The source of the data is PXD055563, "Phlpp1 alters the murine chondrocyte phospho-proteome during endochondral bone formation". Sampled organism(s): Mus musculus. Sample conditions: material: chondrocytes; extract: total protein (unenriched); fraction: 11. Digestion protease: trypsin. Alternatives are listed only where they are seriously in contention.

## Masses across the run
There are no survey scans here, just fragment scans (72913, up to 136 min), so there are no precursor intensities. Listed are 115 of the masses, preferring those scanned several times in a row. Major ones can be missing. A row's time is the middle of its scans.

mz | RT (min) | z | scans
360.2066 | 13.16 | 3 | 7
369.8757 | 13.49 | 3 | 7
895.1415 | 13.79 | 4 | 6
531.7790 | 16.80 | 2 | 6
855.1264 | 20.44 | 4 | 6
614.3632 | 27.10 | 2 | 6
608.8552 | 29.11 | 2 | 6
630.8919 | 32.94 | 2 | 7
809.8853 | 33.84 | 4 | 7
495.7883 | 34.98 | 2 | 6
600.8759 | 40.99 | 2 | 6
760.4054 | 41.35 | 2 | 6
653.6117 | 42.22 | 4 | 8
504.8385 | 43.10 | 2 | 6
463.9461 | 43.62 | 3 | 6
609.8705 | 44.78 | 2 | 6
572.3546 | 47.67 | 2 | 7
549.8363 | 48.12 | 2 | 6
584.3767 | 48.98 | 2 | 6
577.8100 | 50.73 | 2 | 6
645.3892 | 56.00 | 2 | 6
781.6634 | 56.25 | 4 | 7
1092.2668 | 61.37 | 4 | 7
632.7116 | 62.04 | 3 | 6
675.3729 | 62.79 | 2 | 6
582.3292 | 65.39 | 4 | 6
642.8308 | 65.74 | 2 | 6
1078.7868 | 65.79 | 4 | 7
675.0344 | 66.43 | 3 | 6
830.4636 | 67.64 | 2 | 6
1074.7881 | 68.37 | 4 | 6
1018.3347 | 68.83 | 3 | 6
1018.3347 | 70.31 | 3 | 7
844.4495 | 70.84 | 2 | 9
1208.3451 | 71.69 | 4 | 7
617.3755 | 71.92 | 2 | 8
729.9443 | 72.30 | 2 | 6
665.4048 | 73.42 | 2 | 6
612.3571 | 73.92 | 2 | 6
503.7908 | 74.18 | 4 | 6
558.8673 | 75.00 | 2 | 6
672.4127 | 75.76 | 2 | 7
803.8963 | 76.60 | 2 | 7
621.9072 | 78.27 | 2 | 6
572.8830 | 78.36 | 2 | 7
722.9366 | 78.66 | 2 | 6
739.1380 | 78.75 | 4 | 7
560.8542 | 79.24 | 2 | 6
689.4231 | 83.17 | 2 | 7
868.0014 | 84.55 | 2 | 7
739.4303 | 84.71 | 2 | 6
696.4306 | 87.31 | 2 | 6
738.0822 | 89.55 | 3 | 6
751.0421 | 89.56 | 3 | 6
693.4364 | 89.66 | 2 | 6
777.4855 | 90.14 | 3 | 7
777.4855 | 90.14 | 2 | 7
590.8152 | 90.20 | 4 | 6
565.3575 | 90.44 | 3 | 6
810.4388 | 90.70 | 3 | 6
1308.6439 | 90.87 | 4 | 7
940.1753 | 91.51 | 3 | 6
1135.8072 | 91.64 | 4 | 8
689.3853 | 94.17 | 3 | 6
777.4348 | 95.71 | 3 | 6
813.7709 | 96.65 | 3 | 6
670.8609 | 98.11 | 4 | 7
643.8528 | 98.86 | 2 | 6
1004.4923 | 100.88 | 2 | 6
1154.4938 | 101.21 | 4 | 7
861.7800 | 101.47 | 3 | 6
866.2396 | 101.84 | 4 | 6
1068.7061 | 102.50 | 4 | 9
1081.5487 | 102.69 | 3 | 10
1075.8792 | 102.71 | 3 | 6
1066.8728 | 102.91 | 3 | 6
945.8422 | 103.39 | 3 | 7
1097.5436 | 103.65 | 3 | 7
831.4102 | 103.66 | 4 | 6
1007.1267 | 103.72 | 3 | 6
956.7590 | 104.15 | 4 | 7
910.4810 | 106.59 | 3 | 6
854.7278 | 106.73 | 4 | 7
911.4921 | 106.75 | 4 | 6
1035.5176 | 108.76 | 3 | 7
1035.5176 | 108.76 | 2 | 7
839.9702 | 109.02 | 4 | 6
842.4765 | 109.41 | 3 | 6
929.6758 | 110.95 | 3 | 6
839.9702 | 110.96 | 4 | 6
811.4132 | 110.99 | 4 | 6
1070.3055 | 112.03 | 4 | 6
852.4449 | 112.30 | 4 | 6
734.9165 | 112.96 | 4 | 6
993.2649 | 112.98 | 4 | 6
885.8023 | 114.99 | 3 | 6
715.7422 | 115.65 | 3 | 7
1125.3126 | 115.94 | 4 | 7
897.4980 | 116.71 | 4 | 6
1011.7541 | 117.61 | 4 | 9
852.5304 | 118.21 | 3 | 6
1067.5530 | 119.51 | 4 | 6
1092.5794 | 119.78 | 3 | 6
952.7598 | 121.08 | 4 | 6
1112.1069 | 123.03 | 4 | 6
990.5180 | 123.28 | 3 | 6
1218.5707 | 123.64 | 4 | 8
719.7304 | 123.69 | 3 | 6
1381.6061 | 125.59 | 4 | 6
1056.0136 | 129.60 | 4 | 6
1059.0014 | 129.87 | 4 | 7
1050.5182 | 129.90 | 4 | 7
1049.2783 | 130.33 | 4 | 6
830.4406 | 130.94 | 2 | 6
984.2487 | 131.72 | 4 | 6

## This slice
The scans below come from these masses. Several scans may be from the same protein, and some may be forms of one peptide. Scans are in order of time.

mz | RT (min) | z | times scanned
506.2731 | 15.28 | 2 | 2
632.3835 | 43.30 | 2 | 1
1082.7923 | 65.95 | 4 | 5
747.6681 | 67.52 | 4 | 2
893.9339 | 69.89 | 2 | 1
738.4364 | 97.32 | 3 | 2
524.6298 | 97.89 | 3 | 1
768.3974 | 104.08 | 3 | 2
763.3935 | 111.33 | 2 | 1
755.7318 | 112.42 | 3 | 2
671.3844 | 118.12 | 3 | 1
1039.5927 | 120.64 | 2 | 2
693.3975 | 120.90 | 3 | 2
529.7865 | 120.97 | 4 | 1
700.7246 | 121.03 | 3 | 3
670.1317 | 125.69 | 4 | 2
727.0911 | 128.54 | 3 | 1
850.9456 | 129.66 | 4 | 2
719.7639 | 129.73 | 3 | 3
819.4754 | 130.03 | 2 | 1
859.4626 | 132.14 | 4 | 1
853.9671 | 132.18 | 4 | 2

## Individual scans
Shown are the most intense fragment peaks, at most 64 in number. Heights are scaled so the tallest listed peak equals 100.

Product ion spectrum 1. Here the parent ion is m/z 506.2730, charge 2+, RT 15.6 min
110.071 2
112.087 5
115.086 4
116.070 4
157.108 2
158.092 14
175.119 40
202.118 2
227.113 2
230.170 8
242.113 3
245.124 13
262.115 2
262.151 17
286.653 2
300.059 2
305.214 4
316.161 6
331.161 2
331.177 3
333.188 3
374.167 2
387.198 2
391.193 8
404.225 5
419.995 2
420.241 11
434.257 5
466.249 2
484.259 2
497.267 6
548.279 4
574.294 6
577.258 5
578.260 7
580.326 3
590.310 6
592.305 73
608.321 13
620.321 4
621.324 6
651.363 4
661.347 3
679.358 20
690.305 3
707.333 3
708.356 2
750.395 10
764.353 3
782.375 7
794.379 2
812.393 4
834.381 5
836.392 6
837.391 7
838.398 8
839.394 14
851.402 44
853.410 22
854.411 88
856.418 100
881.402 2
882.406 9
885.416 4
ID: [TMTpro]-DSTAASR
Posterior probability: 98%
Interpreted peaks: immonium R-NH3 112.087; y1-H2O 157.108; y1-NH3 158.092; y1 175.119; y2-NH3 245.124; y2 262.151; tag ion 305.214; y3-NH3 316.161; internal STAA 331.161; y3 333.188; y4-NH3 387.198; y4 404.225; b1 420.241; parent-H2O++ 497.267; y6-H2O 574.294; a3 580.326; b3-H2O 590.310; y6 592.305; b3 608.321; a4 651.363; b4-H2O 661.347; b4 679.358; b5 750.395

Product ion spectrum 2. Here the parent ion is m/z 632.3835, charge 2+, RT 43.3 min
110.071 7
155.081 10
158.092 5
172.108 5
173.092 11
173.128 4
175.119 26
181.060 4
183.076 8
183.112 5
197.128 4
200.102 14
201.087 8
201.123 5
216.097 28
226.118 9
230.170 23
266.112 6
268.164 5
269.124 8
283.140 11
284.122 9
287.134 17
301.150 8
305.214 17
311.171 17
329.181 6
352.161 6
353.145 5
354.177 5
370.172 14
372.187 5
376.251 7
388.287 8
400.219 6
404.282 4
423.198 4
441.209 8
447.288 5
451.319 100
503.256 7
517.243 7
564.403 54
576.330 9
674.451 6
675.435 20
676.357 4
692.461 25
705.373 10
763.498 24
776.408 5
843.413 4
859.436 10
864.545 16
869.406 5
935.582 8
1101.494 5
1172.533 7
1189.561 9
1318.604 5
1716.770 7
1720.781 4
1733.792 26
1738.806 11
ID: ISQATAQIK[TMTpro]
Posterior probability: 99%
Interpreted peaks: a2 173.128; b2-H2O 183.112; b2 201.123; internal SQA-H2O 269.124; internal QAT-H2O 283.140; internal SQA 287.134; internal QAT 301.150; tag ion 305.214; b3-H2O 311.171; b3 329.181; internal QATA 372.187; b4 400.219; y1 451.319; y2 564.403; y3-H2O 674.451; y3-NH3 675.435; y3 692.461; y4 763.498; y5 864.545; y6 935.582

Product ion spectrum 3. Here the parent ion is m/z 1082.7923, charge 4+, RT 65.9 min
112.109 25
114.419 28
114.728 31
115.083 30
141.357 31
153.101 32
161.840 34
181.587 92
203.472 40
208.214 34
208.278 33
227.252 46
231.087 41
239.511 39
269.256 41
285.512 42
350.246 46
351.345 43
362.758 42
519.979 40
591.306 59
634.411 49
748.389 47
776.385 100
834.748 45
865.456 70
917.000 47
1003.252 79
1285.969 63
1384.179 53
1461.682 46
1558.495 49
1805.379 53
ID: [TMTpro]-TPTHEMFVGFSPSPVAQPHSSAGLN[Deamidated]VDFESVFGNK[TMTpro] isolated at M+1
Posterior probability: 25%
Runners-up: [TMTpro]-TPTHEMFVGFSPSPVAQPHSSAGLNVDFESVFGN[Deamidated]K[TMTpro] isolated at M+1 15%; [TMTpro]-DEPAELDTNLPDPVFESILSGSFHLMSHPGRGGFQAR 10%
Interpreted peaks under the best match: b24++ 1384.179

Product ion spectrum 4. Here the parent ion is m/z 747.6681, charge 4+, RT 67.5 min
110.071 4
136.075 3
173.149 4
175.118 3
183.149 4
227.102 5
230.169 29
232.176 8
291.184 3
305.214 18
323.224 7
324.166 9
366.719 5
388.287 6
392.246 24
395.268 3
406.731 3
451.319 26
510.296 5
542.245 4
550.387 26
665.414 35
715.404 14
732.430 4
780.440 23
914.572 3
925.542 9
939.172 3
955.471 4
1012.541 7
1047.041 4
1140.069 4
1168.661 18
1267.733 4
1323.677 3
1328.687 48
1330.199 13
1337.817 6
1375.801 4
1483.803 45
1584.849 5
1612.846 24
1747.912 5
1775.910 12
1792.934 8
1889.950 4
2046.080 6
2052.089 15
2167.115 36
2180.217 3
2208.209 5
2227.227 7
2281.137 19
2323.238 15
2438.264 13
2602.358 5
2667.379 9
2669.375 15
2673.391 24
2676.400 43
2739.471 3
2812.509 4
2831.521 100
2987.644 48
ID: [TMTpro]-SPSRPLPEVTDEYK[TMTpro]N[Deamidated]DVK[TMTpro]
Posterior probability: 99%
Interpreted peaks: immonium Y 136.075; tag ion 305.214; b4++ 366.719; b1 392.246; b5-NH3++ 406.731; y1 451.319; internal PEVTD 542.245; y2 550.387; y3 665.414; b4-NH3 715.404; b4 732.430; y4 780.440; b6-NH3 925.542; b8 1168.661; b9 1267.733; y6 1375.801; b11 1483.803; a12 1584.849; b12 1612.846; a13 1747.912; b13 1775.910; y12 2046.080; a14 2180.217; b14 2208.209; b15 2323.238; b16 2438.264; parent 2987.644

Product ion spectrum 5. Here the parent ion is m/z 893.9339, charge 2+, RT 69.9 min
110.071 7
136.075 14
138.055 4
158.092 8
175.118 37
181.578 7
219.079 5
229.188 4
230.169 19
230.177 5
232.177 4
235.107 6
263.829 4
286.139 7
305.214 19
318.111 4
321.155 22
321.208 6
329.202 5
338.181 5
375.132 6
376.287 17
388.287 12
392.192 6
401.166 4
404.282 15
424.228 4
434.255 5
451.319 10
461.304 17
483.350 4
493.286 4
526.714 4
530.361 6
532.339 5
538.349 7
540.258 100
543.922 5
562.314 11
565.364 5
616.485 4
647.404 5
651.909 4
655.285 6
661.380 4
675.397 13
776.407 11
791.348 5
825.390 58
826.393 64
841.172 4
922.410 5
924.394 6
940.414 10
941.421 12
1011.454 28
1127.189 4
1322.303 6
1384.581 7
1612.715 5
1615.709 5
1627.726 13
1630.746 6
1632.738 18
ID: [TMTpro]-VGAEDADGIDMAYR
Posterior probability: 99%
Interpreted peaks: immonium Y 136.075; y1-NH3 158.092; y1 175.118; internal AY 235.107; internal DGI 286.139; tag ion 305.214; internal DMA 318.111; y2-NH3 321.155; y2 338.181; a1 376.287; y3-NH3 392.192; internal DGID 401.166; b1 404.282; b2 461.304; b3 532.339; y4 540.258; y5 655.285; b4 661.380; b5 776.407; y7 825.390; y8-H2O 922.410; y8 940.414; y8 isotope 941.421; y9 1011.454

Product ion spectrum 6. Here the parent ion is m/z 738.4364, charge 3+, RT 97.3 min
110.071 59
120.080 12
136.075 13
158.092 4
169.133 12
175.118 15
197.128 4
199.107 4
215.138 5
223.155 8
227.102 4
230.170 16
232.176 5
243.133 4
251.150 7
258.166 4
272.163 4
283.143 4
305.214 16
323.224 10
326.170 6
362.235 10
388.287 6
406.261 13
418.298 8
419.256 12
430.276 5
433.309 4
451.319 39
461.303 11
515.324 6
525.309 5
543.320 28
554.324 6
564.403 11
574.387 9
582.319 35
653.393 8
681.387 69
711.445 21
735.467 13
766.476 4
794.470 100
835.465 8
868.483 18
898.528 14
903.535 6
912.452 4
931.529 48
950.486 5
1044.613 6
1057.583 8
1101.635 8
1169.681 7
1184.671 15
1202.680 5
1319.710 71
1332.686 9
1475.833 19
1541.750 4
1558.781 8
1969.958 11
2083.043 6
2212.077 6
ID: [TMTpro]-GGYVLHIGTIYGNLK[TMTpro]
Posterior probability: 99%
Interpreted peaks: immonium H 110.071; immonium Y 136.075; internal TI-H2O 197.128; internal TI 215.138; internal LH-CO 223.155; internal LH 251.150; tag ion 305.214; b1 362.235; b2 419.256; y1-H2O 433.309; y1 451.319; a3 554.324; y2 564.403; b3 582.319; a4 653.393; b4 681.387; y4 735.467; a5 766.476; b5 794.470; y5 898.528; a6 903.535; b6 931.529; b7 1044.613; b8 1101.635; y8 1169.681; b9-H2O 1184.671; b9 1202.680

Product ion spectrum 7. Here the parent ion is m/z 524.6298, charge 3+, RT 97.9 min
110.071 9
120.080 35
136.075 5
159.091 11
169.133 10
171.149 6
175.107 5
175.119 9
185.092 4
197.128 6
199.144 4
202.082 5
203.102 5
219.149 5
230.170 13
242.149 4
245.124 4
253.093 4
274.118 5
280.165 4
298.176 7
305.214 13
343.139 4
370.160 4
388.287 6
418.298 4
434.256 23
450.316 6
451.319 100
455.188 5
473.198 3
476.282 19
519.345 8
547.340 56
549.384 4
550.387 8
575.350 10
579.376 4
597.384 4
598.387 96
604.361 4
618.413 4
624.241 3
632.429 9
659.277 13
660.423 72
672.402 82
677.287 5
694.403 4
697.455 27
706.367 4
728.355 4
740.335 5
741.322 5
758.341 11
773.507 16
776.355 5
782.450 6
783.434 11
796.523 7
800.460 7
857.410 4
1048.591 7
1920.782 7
ID: TTNSSWVVVFK[TMTpro]
Posterior probability: 99%
Interpreted peaks: immonium F 120.080; immonium W 159.091; a2 175.107; b2-H2O 185.092; b2 203.102; tag ion 305.214; y1 451.319; b5-H2O 473.198; y2 598.387; b6-H2O 659.277; b6 677.287; y3 697.455; b7-H2O 758.341; b7 776.355; y4 796.523; b8-H2O 857.410

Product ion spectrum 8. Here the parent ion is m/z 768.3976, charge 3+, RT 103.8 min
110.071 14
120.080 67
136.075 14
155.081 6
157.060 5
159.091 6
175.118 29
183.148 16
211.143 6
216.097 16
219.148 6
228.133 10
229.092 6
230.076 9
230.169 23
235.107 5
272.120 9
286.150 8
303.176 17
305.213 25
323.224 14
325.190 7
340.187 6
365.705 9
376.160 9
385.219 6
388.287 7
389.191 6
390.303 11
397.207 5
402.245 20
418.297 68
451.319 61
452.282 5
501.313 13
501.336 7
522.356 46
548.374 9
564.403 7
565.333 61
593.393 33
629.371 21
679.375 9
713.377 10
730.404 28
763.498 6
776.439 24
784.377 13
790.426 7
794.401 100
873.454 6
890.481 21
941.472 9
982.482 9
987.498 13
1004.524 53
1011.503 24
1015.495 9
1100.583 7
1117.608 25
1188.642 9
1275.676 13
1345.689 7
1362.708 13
ID: [TMTpro]-LM[Oxidation]NDFSSALNNFQVVQR
Posterior probability: 99%
Interpreted peaks: immonium F 120.080; y1 175.118; internal LN 228.133; internal NN 229.092; internal ND 230.076; internal FS 235.107; y2-NH3 286.150; y2 303.176; tag ion 305.213; internal NNF 376.160; y3-NH3 385.219; a1 390.303; y3 402.245; b1 418.297; y4 501.313; b2-CH4SO 501.336; b2 565.333; y5 629.371; b3 679.375; b4-CH4SO 730.404; y6 776.439; b4 794.401; y7-NH3 873.454; y7 890.481; b5 941.472; y8-NH3 987.498; y8 1004.524; y9-NH3 1100.583; y9 1117.608; y10 1188.642; y11 1275.676; y12-NH3 1345.689; y12 1362.708

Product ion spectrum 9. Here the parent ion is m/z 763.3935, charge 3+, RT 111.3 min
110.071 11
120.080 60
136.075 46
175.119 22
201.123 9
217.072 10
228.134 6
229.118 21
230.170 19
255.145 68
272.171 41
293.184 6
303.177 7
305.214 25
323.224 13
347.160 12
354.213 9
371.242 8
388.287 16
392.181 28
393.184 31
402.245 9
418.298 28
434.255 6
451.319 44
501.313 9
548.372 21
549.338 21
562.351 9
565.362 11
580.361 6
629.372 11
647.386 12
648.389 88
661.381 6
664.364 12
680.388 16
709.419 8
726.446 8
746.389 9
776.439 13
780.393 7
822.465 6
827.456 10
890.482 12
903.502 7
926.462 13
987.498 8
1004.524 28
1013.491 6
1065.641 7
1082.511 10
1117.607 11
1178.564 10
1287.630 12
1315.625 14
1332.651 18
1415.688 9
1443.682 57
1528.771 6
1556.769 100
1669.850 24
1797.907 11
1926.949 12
Compared with scan 8, the neutral mass is about 15.01 Da lighter. Recurring here: scan 8's y2, y3, y4, y5, y6, y7, y8 and y9. Shifted by that mass: scan 8's b3 to 664.364, b5 to 926.462.
ID: [TMTpro]-LMN[Deamidated]DFSSALNNFQVVQR
Posterior probability: 99%
Interpreted peaks: immonium F 120.080; y1 175.119; y2 303.177; tag ion 305.214; y3 402.245; b1 418.298; y4 501.313; b2 549.338; y5 629.372; b3 664.364; y13-H2O++ 746.389; y6 776.439; y7 890.482; b5 926.462; y8-NH3 987.498; y8 1004.524; b6 1013.491; b7-H2O 1082.511; y9 1117.607

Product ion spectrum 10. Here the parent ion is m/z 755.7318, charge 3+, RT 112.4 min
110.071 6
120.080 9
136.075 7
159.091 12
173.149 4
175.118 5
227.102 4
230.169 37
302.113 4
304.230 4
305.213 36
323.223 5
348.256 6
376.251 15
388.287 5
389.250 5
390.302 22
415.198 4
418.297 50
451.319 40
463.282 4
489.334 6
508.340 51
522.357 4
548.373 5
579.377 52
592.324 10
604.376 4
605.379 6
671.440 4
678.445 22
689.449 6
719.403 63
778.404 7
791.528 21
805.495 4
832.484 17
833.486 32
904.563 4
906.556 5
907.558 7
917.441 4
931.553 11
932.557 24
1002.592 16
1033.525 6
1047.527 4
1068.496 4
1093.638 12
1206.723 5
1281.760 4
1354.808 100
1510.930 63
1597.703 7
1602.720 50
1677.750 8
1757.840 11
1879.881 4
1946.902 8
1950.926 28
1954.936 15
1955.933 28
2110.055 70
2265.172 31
ID: [TMTpro]-ASEWVQQVSGLMDGK[TMTpro], carrying a sodium ion in place of a proton (+21.982 Da) at an undetermined site
Posterior probability: 40%
Interpreted peaks: immonium W 159.091; tag ion 305.213; a1 348.256; b1 376.251; y1 451.319; b2 463.282; y2 508.340; b3 592.324; b4 778.404; y7 1033.525; b13 1757.840; parent 2265.172

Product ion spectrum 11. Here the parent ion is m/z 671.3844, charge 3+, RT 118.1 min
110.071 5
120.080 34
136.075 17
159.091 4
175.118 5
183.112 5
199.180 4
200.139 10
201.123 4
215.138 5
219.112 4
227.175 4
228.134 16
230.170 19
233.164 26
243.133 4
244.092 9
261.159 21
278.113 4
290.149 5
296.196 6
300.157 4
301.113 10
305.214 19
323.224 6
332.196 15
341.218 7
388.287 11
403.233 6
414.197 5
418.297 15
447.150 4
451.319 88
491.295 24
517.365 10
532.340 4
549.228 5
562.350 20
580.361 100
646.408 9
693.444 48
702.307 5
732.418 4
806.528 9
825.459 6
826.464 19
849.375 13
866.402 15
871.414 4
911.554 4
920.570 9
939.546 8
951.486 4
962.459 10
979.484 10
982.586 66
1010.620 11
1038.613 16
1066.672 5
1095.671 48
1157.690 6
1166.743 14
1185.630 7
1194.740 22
ID: LFAAYNEGIINLLEK[TMTpro]
Posterior probability: 99%
Interpreted peaks: immonium F 120.080; immonium Y 136.075; internal II-CO 199.180; internal IN-CO 200.139; internal LE-CO 215.138; internal FA 219.112; internal II 227.175; internal IN 228.134; a2 233.164; internal LE 243.133; internal NE 244.092; b2 261.159; internal YN 278.113; internal FAA 290.149; internal EGI 300.157; internal NEG 301.113; tag ion 305.214; b3 332.196; internal IIN 341.218; b4 403.233; internal NEGI 414.197; y1 451.319; y2-H2O 562.350; y2 580.361; y3 693.444; y4 806.528; b8-NH3 849.375; b8 866.402; y5 920.570; a9 951.486; b9-NH3 962.459; b9 979.484

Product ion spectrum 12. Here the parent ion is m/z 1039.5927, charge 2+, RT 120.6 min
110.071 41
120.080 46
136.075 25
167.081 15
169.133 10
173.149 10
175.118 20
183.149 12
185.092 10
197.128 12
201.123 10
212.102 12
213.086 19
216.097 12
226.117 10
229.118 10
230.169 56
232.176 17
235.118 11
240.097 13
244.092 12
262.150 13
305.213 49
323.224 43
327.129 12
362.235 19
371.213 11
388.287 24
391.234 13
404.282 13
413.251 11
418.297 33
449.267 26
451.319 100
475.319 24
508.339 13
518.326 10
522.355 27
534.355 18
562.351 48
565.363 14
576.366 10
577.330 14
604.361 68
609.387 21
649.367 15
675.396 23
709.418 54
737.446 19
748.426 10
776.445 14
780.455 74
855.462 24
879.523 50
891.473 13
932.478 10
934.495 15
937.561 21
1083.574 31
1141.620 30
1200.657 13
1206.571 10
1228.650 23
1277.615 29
ID: [TMTpro]-GSIFAVFDSIQSAK[TMTpro]
Posterior probability: 99%
Interpreted peaks: immonium F 120.080; tag ion 305.213; b1 362.235; b2 449.267; y1 451.319; y2 522.355; a3 534.355; b3 562.351; y3 609.387; b4 709.418; y4 737.446; b5 780.455; b6 879.523; y6 937.561; b8 1141.620; a9 1200.657; b9 1228.650

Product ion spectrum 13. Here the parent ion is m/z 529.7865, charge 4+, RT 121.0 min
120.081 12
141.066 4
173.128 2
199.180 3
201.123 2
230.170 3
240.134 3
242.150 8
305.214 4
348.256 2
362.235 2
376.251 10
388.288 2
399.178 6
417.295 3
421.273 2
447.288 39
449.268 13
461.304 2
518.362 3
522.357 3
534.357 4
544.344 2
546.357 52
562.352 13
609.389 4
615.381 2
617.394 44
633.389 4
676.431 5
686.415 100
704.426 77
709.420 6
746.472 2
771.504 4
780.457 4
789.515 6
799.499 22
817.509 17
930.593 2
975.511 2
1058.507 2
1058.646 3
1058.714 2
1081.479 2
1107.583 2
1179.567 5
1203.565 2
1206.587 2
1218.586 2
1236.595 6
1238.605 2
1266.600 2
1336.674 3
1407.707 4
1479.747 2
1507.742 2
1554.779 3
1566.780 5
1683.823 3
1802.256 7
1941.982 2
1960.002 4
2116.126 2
ID: [TMTpro]-GSIFAVFDSIQSAK[TMTpro] and a calcium ion in place of two protons (+37.947 Da), position not fixed by the fragments
Posterior probability: 40%
Interpreted peaks: immonium F 120.081; tag ion 305.214; b1 362.235; a2 421.273; b2 449.268; y2 522.357; a3 534.357; b3-H2O 544.344; b3 562.352; y3 609.389; b4 709.420; b5 780.457; b8 1179.567; a9 1238.605; b9 1266.600; y9 1336.674; y10 1407.707; a11 1479.747; b11 1507.742; y11 1554.779; parent 2116.126

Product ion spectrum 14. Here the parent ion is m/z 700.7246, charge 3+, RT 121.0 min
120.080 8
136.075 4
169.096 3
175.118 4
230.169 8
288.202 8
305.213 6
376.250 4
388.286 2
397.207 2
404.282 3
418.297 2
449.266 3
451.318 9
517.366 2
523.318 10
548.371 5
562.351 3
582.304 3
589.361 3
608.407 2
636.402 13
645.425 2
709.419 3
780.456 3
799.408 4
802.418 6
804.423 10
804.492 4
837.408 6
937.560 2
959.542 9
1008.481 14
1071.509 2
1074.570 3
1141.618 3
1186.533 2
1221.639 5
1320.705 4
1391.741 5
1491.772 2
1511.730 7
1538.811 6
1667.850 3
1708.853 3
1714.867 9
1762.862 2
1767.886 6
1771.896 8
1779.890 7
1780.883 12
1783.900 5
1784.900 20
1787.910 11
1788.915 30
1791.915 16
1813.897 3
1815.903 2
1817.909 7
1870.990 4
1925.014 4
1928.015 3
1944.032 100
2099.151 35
ID: [TMTpro]-GSIFAVFDSIQSAK[TMTpro] with a sodium ion in place of a proton (+21.982 Da); the site is not settled
Posterior probability: 40%
Interpreted peaks: immonium F 120.080; tag ion 305.213; b2 449.266; y1 451.318; b3 562.351; b4 709.419; b5 780.456; y6 937.560; y7 1074.570; y8 1221.639; y9 1320.705; y10 1391.741; b11 1491.772; y11 1538.811

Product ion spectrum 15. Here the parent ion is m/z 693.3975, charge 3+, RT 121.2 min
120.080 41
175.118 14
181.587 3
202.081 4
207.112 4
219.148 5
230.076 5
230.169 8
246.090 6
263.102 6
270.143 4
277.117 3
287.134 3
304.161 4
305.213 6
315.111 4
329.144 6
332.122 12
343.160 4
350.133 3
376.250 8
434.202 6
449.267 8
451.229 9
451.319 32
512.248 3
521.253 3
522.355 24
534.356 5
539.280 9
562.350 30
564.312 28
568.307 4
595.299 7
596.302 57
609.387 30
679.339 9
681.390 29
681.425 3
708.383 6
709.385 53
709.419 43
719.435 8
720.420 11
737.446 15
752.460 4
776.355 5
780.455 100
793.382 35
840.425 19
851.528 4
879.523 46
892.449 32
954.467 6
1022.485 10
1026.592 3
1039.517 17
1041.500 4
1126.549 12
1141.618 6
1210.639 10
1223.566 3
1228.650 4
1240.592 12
The same neutral mass as scan 12, at another charge. Shared peaks include that scan's b5, b6, b8, b9, y1, y2, y3 and y4.
ID: [TMTpro]-GSIFAVFDSIQSAK[TMTpro]
Posterior probability: 99%
Interpreted peaks: immonium F 120.080; internal FD 263.102; internal QSA 287.134; tag ion 305.213; internal FDS-H2O 332.122; internal FDS 350.133; b2 449.267; y1 451.319; y2 522.355; a3 534.356; b3 562.350; y3 609.387; a4 681.425; b4 709.419; y4-H2O 719.435; y4-NH3 720.420; y4 737.446; a5 752.460; b5 780.455; a6 851.528; b6 879.523; b7 1026.592; b8 1141.618; b9-H2O 1210.639; b9 1228.650

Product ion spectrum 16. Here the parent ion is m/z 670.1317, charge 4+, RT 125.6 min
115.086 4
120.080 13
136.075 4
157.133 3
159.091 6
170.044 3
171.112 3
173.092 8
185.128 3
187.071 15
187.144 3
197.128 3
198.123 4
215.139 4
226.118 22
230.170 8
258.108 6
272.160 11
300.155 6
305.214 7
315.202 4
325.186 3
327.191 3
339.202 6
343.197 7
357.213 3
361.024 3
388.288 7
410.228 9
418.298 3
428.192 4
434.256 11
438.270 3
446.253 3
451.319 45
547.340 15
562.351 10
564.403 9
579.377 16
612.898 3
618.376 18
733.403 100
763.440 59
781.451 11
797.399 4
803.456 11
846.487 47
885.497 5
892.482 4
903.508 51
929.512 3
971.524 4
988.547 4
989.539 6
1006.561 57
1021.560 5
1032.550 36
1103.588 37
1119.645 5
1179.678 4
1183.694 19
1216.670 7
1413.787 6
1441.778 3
ID: [TMTpro]-EIADLGEALATAVIPQW[Oxidation]QK[TMTpro]
Posterior probability: 90%
Interpreted peaks: internal IA-CO 157.133; immonium W 159.091; internal LG 171.112; internal AT 173.092; internal IA 185.128; internal AD 187.071; internal PQ-CO 198.123; internal PQ 226.118; internal GEA 258.108; internal TAV 272.160; internal IAD 300.155; tag ion 305.214; internal IPQ 339.202; internal ATAV 343.197; internal ALAT 357.213; internal PQW[Oxidation] 428.192; b1 434.256; internal VIPQ 438.270; y1 451.319; b2 547.340; y2-NH3 562.351; y2 579.377; b3 618.376; b4 733.403; y3-H2O 763.440; y3 781.451; b5 846.487; b6-H2O 885.497; y4-NH3 892.482; b6 903.508; y5-NH3 989.539; y5 1006.561; y16-H2O++ 1021.560; b7 1032.550; b8 1103.588; y6 1119.645; b9 1216.670; b12-H2O 1441.778

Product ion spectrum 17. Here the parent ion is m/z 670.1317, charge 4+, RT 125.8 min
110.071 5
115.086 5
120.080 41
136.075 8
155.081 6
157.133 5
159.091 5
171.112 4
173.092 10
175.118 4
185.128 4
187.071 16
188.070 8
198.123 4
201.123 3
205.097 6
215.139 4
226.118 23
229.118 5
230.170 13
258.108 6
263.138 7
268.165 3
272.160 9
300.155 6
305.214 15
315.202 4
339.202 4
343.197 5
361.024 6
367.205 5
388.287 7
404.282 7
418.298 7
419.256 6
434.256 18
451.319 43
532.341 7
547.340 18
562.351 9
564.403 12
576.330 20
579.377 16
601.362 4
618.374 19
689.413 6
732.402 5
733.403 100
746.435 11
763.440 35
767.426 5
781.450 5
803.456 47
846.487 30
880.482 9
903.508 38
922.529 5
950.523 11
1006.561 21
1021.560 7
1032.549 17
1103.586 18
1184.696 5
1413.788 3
The same precursor as scan 16 and at about the same time. Recurring here: scan 16's b5, b6, b7, b8, y1, y2, y3 and y5.
ID: [TMTpro]-EIADLGEALATAVIPQW[Oxidation]QK[TMTpro]
Posterior probability: 90%
Interpreted peaks: internal AT-H2O 155.081; internal IA-CO 157.133; immonium W 159.091; internal LG 171.112; internal AT 173.092; internal IA 185.128; internal AD 187.071; internal PQ-CO 198.123; internal DL-CO 201.123; internal PQ 226.118; internal DL 229.118; internal GEA 258.108; internal TAV 272.160; internal IAD 300.155; tag ion 305.214; internal IPQ 339.202; internal ATAV 343.197; b1 434.256; y1 451.319; b2 547.340; y2-NH3 562.351; y2 579.377; b3 618.374; b4 733.403; y3-H2O 763.440; y3 781.450; b5 846.487; b6 903.508; y5 1006.561; y16-H2O++ 1021.560; b7 1032.549; b8 1103.586

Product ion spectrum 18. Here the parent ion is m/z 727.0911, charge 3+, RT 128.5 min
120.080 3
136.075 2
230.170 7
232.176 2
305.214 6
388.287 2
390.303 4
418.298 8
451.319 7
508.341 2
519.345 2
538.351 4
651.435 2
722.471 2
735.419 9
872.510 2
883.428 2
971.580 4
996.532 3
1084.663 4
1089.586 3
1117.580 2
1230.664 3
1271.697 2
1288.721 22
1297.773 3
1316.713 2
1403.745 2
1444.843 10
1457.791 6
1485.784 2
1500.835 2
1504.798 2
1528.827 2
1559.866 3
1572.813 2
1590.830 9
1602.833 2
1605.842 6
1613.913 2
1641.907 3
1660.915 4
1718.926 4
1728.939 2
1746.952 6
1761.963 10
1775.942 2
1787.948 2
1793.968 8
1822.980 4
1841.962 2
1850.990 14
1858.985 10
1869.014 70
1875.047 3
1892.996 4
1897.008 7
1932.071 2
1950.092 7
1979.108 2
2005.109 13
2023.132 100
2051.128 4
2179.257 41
ID: none found

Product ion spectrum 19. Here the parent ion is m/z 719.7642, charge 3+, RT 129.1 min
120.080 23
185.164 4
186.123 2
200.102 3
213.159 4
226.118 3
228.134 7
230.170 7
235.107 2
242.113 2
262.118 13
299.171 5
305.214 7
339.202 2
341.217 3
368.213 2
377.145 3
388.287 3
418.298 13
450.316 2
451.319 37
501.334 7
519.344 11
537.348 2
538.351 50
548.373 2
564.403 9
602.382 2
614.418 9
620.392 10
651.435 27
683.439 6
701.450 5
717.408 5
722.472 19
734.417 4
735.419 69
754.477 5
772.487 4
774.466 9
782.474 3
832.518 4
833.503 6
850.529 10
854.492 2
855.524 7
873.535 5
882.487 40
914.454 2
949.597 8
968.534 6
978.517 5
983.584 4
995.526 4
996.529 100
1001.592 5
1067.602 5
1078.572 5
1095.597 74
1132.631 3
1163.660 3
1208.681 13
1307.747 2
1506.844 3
ID: [TMTpro]-LTTDFNVIVQALSK[TMTpro]
Posterior probability: 99%
Interpreted peaks: immonium F 120.080; internal VI-CO 185.164; internal QA 200.102; internal VI 213.159; internal VQ 228.134; internal FN 262.118; internal VQA 299.171; tag ion 305.214; internal IVQ 341.217; internal DFN 377.145; b1 418.298; y1 451.319; b2-H2O 501.334; b2 519.344; y2 538.351; b3-H2O 602.382; b3 620.392; y3 651.435; b4-H2O 717.408; y4 722.472; b4 735.419; y5-H2O 832.518; y5-NH3 833.503; y5 850.529; a5 854.492; b5 882.487; y6 949.597; a6 968.534; b6-H2O 978.517; b6 996.529; a7 1067.602; b7-NH3 1078.572; b7 1095.597; b8 1208.681; b9 1307.747; b11 1506.844

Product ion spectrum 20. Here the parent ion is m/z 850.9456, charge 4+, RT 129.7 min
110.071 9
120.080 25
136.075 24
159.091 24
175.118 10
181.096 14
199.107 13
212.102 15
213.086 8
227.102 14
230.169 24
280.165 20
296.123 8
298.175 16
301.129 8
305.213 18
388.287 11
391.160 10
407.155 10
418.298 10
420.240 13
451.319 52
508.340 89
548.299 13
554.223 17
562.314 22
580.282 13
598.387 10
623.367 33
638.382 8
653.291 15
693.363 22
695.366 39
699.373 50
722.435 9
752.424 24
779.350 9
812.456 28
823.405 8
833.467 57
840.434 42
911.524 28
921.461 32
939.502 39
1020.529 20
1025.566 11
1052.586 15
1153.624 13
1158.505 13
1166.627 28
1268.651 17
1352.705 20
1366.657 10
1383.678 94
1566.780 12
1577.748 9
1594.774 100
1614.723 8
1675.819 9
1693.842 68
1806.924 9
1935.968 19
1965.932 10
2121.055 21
ID: [TMTpro]-DAAHLVNQDDPNVLEIWNLVFIQYNR
Posterior probability: 99%
Interpreted peaks: immonium H 110.071; immonium F 120.080; immonium Y 136.075; immonium W 159.091; y1 175.118; internal PN 212.102; internal DP 213.086; internal WN 301.129; tag ion 305.213; b1 420.240; b3 562.314; y4 580.282; y5 693.363; b4 699.373; b5 812.456; y6-NH3 823.405; y6 840.434; b6 911.524; y7 939.502; b7 1025.566; y8 1052.586; b8 1153.624; y9 1166.627; b9 1268.651; y10 1352.705; b10-NH3 1366.657; b10 1383.678; a12 1566.780; b12-NH3 1577.748; b12 1594.774; b13-H2O 1675.819; b13 1693.842; b14 1806.924; b15 1935.968

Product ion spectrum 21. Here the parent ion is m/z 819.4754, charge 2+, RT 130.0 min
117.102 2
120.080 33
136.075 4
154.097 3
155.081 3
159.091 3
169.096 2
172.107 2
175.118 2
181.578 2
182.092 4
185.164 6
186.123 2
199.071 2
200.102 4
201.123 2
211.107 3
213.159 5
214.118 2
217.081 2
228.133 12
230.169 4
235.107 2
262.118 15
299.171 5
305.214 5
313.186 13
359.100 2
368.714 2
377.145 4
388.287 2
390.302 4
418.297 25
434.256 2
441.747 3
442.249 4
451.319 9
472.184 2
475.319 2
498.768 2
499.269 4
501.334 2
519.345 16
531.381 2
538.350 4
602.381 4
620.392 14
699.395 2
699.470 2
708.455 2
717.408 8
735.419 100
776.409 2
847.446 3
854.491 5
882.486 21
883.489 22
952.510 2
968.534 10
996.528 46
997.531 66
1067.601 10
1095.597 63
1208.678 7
Against scan 19, this peptide measures about 519.33 Da lighter. The peaks in common include scan 19's b1, b2, b3, b4, b5, b6, b7 and b8.
ID: [TMTpro]-LTTDFNVIVQAL
Posterior probability: 99%
Interpreted peaks: immonium F 120.080; internal QA-CO 172.107; internal VI-CO 185.164; internal NV-CO 186.123; internal TD-H2O 199.071; internal QA 200.102; internal VI 213.159; internal NV 214.118; internal TD 217.081; internal VQ 228.133; internal FN 262.118; internal VQA 299.171; tag ion 305.214; y3-H2O 313.186; internal DFN 377.145; a1 390.302; b1 418.297; b2-H2O 501.334; b2 519.345; b3-H2O 602.381; b3 620.392; b4-H2O 717.408; b4 735.419; a5 854.491; b5 882.486; b5 isotope 883.489; a6 968.534; b6 996.528; a7 1067.601; b7 1095.597; b8 1208.678

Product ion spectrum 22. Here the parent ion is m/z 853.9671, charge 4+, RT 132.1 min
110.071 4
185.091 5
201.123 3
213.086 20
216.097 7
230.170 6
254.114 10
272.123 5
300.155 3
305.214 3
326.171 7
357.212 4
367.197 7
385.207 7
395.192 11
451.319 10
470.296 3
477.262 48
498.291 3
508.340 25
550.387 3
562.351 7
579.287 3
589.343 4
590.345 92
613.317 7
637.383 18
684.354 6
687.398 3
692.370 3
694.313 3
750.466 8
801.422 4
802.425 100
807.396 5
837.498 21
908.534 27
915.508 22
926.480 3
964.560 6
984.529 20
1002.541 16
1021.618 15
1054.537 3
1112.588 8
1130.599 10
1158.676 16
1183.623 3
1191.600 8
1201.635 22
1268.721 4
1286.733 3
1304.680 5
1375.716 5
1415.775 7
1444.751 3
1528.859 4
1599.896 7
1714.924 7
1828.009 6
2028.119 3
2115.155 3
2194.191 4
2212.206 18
ID: [TMTpro]-GDIPDLSQAPSSLLDALEQHLASLEGK[TMTpro]
Posterior probability: 99%
Interpreted peaks: immonium H 110.071; internal PS 185.091; internal LS 201.123; internal PD 213.086; internal SQ 216.097; internal PSS-H2O 254.114; internal PSS 272.123; internal LDA 300.155; tag ion 305.214; internal DIP 326.171; internal PSSL 385.207; y1 451.319; b2 477.262; internal PSSLL 498.291; y2 508.340; a3 562.351; b3 590.345; internal PSSLLD 613.317; y3 637.383; b4 687.398; y4 750.466; b5 802.425; y5 837.498; y6 908.534; b6 915.508; b7-H2O 984.529; b7 1002.541; y7 1021.618; b8-H2O 1112.588; b8 1130.599; y8 1158.676; b9-H2O 1183.623; b9 1201.635; y9-H2O 1268.721; y9 1286.733; y10 1415.775; b25-NH3++ 1444.751; y11 1528.859; y12 1599.896; y13 1714.924; y14 1828.009; y16 2028.119; y17 2115.155; y18-H2O 2194.191; y18 2212.206

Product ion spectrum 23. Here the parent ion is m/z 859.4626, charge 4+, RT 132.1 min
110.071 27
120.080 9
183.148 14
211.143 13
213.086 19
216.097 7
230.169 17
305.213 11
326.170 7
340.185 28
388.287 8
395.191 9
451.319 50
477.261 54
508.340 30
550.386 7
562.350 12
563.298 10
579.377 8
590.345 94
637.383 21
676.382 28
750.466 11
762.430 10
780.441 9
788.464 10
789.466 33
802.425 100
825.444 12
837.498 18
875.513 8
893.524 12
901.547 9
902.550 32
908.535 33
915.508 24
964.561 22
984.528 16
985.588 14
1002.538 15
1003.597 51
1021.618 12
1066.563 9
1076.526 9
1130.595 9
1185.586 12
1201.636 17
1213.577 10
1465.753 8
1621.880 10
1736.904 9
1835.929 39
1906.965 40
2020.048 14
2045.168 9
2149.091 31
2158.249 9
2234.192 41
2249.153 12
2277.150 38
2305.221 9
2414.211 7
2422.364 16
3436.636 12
Against scan 22, this peptide measures about 21.98 Da heavier. Shared peaks include scan 22's b9, y1, y2, y3, y4, y5, y6 and y7. Moved by the same mass: that scan's y13 to 1736.904, y18 to 2234.192.
ID: [TMTpro]-GDIPDLSQAPSSLLDALEQHLASLEGK[TMTpro] with a sodium ion in place of a proton (+21.982 Da) (unlocalised)
Posterior probability: 90%
Interpreted peaks: immonium H 110.071; internal IP-CO 183.148; internal IP 211.143; internal PD 213.086; internal SQ 216.097; tag ion 305.213; internal DIP 326.170; y1 451.319; b2 477.261; y2 508.340; a3 562.350; b3 590.345; y3 637.383; y4 750.466; b5 802.425; y5 837.498; y6 908.535; b6 915.508; b7-H2O 984.528; b7 1002.538; y7 1021.618; b8 1130.595; b9 1201.636; y13 1736.904; b15 1835.929; b16 1906.965; b17 2020.048; b18 2149.091; y18 2234.192; a19 2249.153; b19 2277.150; y19 2305.221; b20 2414.211

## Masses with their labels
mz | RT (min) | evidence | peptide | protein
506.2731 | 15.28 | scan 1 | [TMTpro]-DSTAASR | Picalm
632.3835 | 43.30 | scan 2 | ISQATAQIK[TMTpro] | Stx12
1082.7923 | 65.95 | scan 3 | [TMTpro]-TPTHEMFVGFSPSPVAQPHSSAGLN[Deamidated]VDFESVFGNK[TMTpro] isolated at M+1 (only a guess) | Picalm, if the peptide is right
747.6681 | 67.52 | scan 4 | [TMTpro]-SPSRPLPEVTDEYK[TMTpro]N[Deamidated]DVK[TMTpro] | Ssb
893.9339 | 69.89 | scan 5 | [TMTpro]-VGAEDADGIDMAYR | Aars1
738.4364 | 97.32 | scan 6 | [TMTpro]-GGYVLHIGTIYGNLK[TMTpro] | Aars1
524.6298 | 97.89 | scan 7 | TTNSSWVVVFK[TMTpro] | Picalm
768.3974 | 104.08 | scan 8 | [TMTpro]-LM[Oxidation]NDFSSALNNFQVVQR | Stx12
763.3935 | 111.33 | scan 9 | [TMTpro]-LMN[Deamidated]DFSSALNNFQVVQR | Stx12
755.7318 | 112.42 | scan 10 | [TMTpro]-ASEWVQQVSGLMDGK[TMTpro] with a sodium ion in place of a proton (+21.982 Da) (unlocalised) (only a guess) | Aars1, if the peptide is right
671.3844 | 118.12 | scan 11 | LFAAYNEGIINLLEK[TMTpro] | Picalm
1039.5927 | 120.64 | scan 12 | [TMTpro]-GSIFAVFDSIQSAK[TMTpro] | Ssb
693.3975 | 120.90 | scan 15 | [TMTpro]-GSIFAVFDSIQSAK[TMTpro] | Ssb
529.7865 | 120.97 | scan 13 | [TMTpro]-GSIFAVFDSIQSAK[TMTpro] with a calcium ion in place of two protons (+37.947 Da); the site is not settled (only a guess) | Ssb, if the peptide is right
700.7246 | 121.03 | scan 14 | [TMTpro]-GSIFAVFDSIQSAK[TMTpro] + a sodium ion in place of a proton (+21.982 Da) (site open) (only a guess) | Ssb, if the peptide is right
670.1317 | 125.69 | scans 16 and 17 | [TMTpro]-EIADLGEALATAVIPQW[Oxidation]QK[TMTpro] | Aars1
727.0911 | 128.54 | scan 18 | unassigned | -
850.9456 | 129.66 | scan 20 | [TMTpro]-DAAHLVNQDDPNVLEIWNLVFIQYNR | Aars1
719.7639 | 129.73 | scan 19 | [TMTpro]-LTTDFNVIVQALSK[TMTpro] | Ssb
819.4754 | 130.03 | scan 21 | [TMTpro]-LTTDFNVIVQAL | Ssb
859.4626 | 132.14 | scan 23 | [TMTpro]-GDIPDLSQAPSSLLDALEQHLASLEGK[TMTpro] + a sodium ion in place of a proton (+21.982 Da) (site open) | Picalm
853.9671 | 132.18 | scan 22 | [TMTpro]-GDIPDLSQAPSSLLDALEQHLASLEGK[TMTpro] | Picalm

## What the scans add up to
- Scans 1, 7, 11, 22 and 23: 4 peptides of Phosphatidylinositol-binding clathrin assembly protein (Picalm, Q7M6Y3). These scans cover residues 67-77, 207-221, 262-288 and 292-298 of its 660 residues. Scan 3 may belong here too.
- Scans 2, 8 and 9: 2 peptides of Syntaxin-12 (Stx12, Q9ER00). These scans cover residues 36-44 and 106-122 of its 274 residues.
- Scans 4, 12, 15, 19 and 21: 4 peptides of Lupus La protein homolog (Ssb, P32067). These scans cover residues 61-74, 92-109 and 152-165 of its 415 residues. Scans 13 and 14 may belong here too.
- Scans 5, 6, 16, 17 and 20: 4 peptides of Alanine--tRNA ligase, cytoplasmic (Aars1, Q8BGQ7). These scans cover residues 199-224, 283-296, 570-584 and 794-812 of its 968 residues. Scan 10 may belong here too.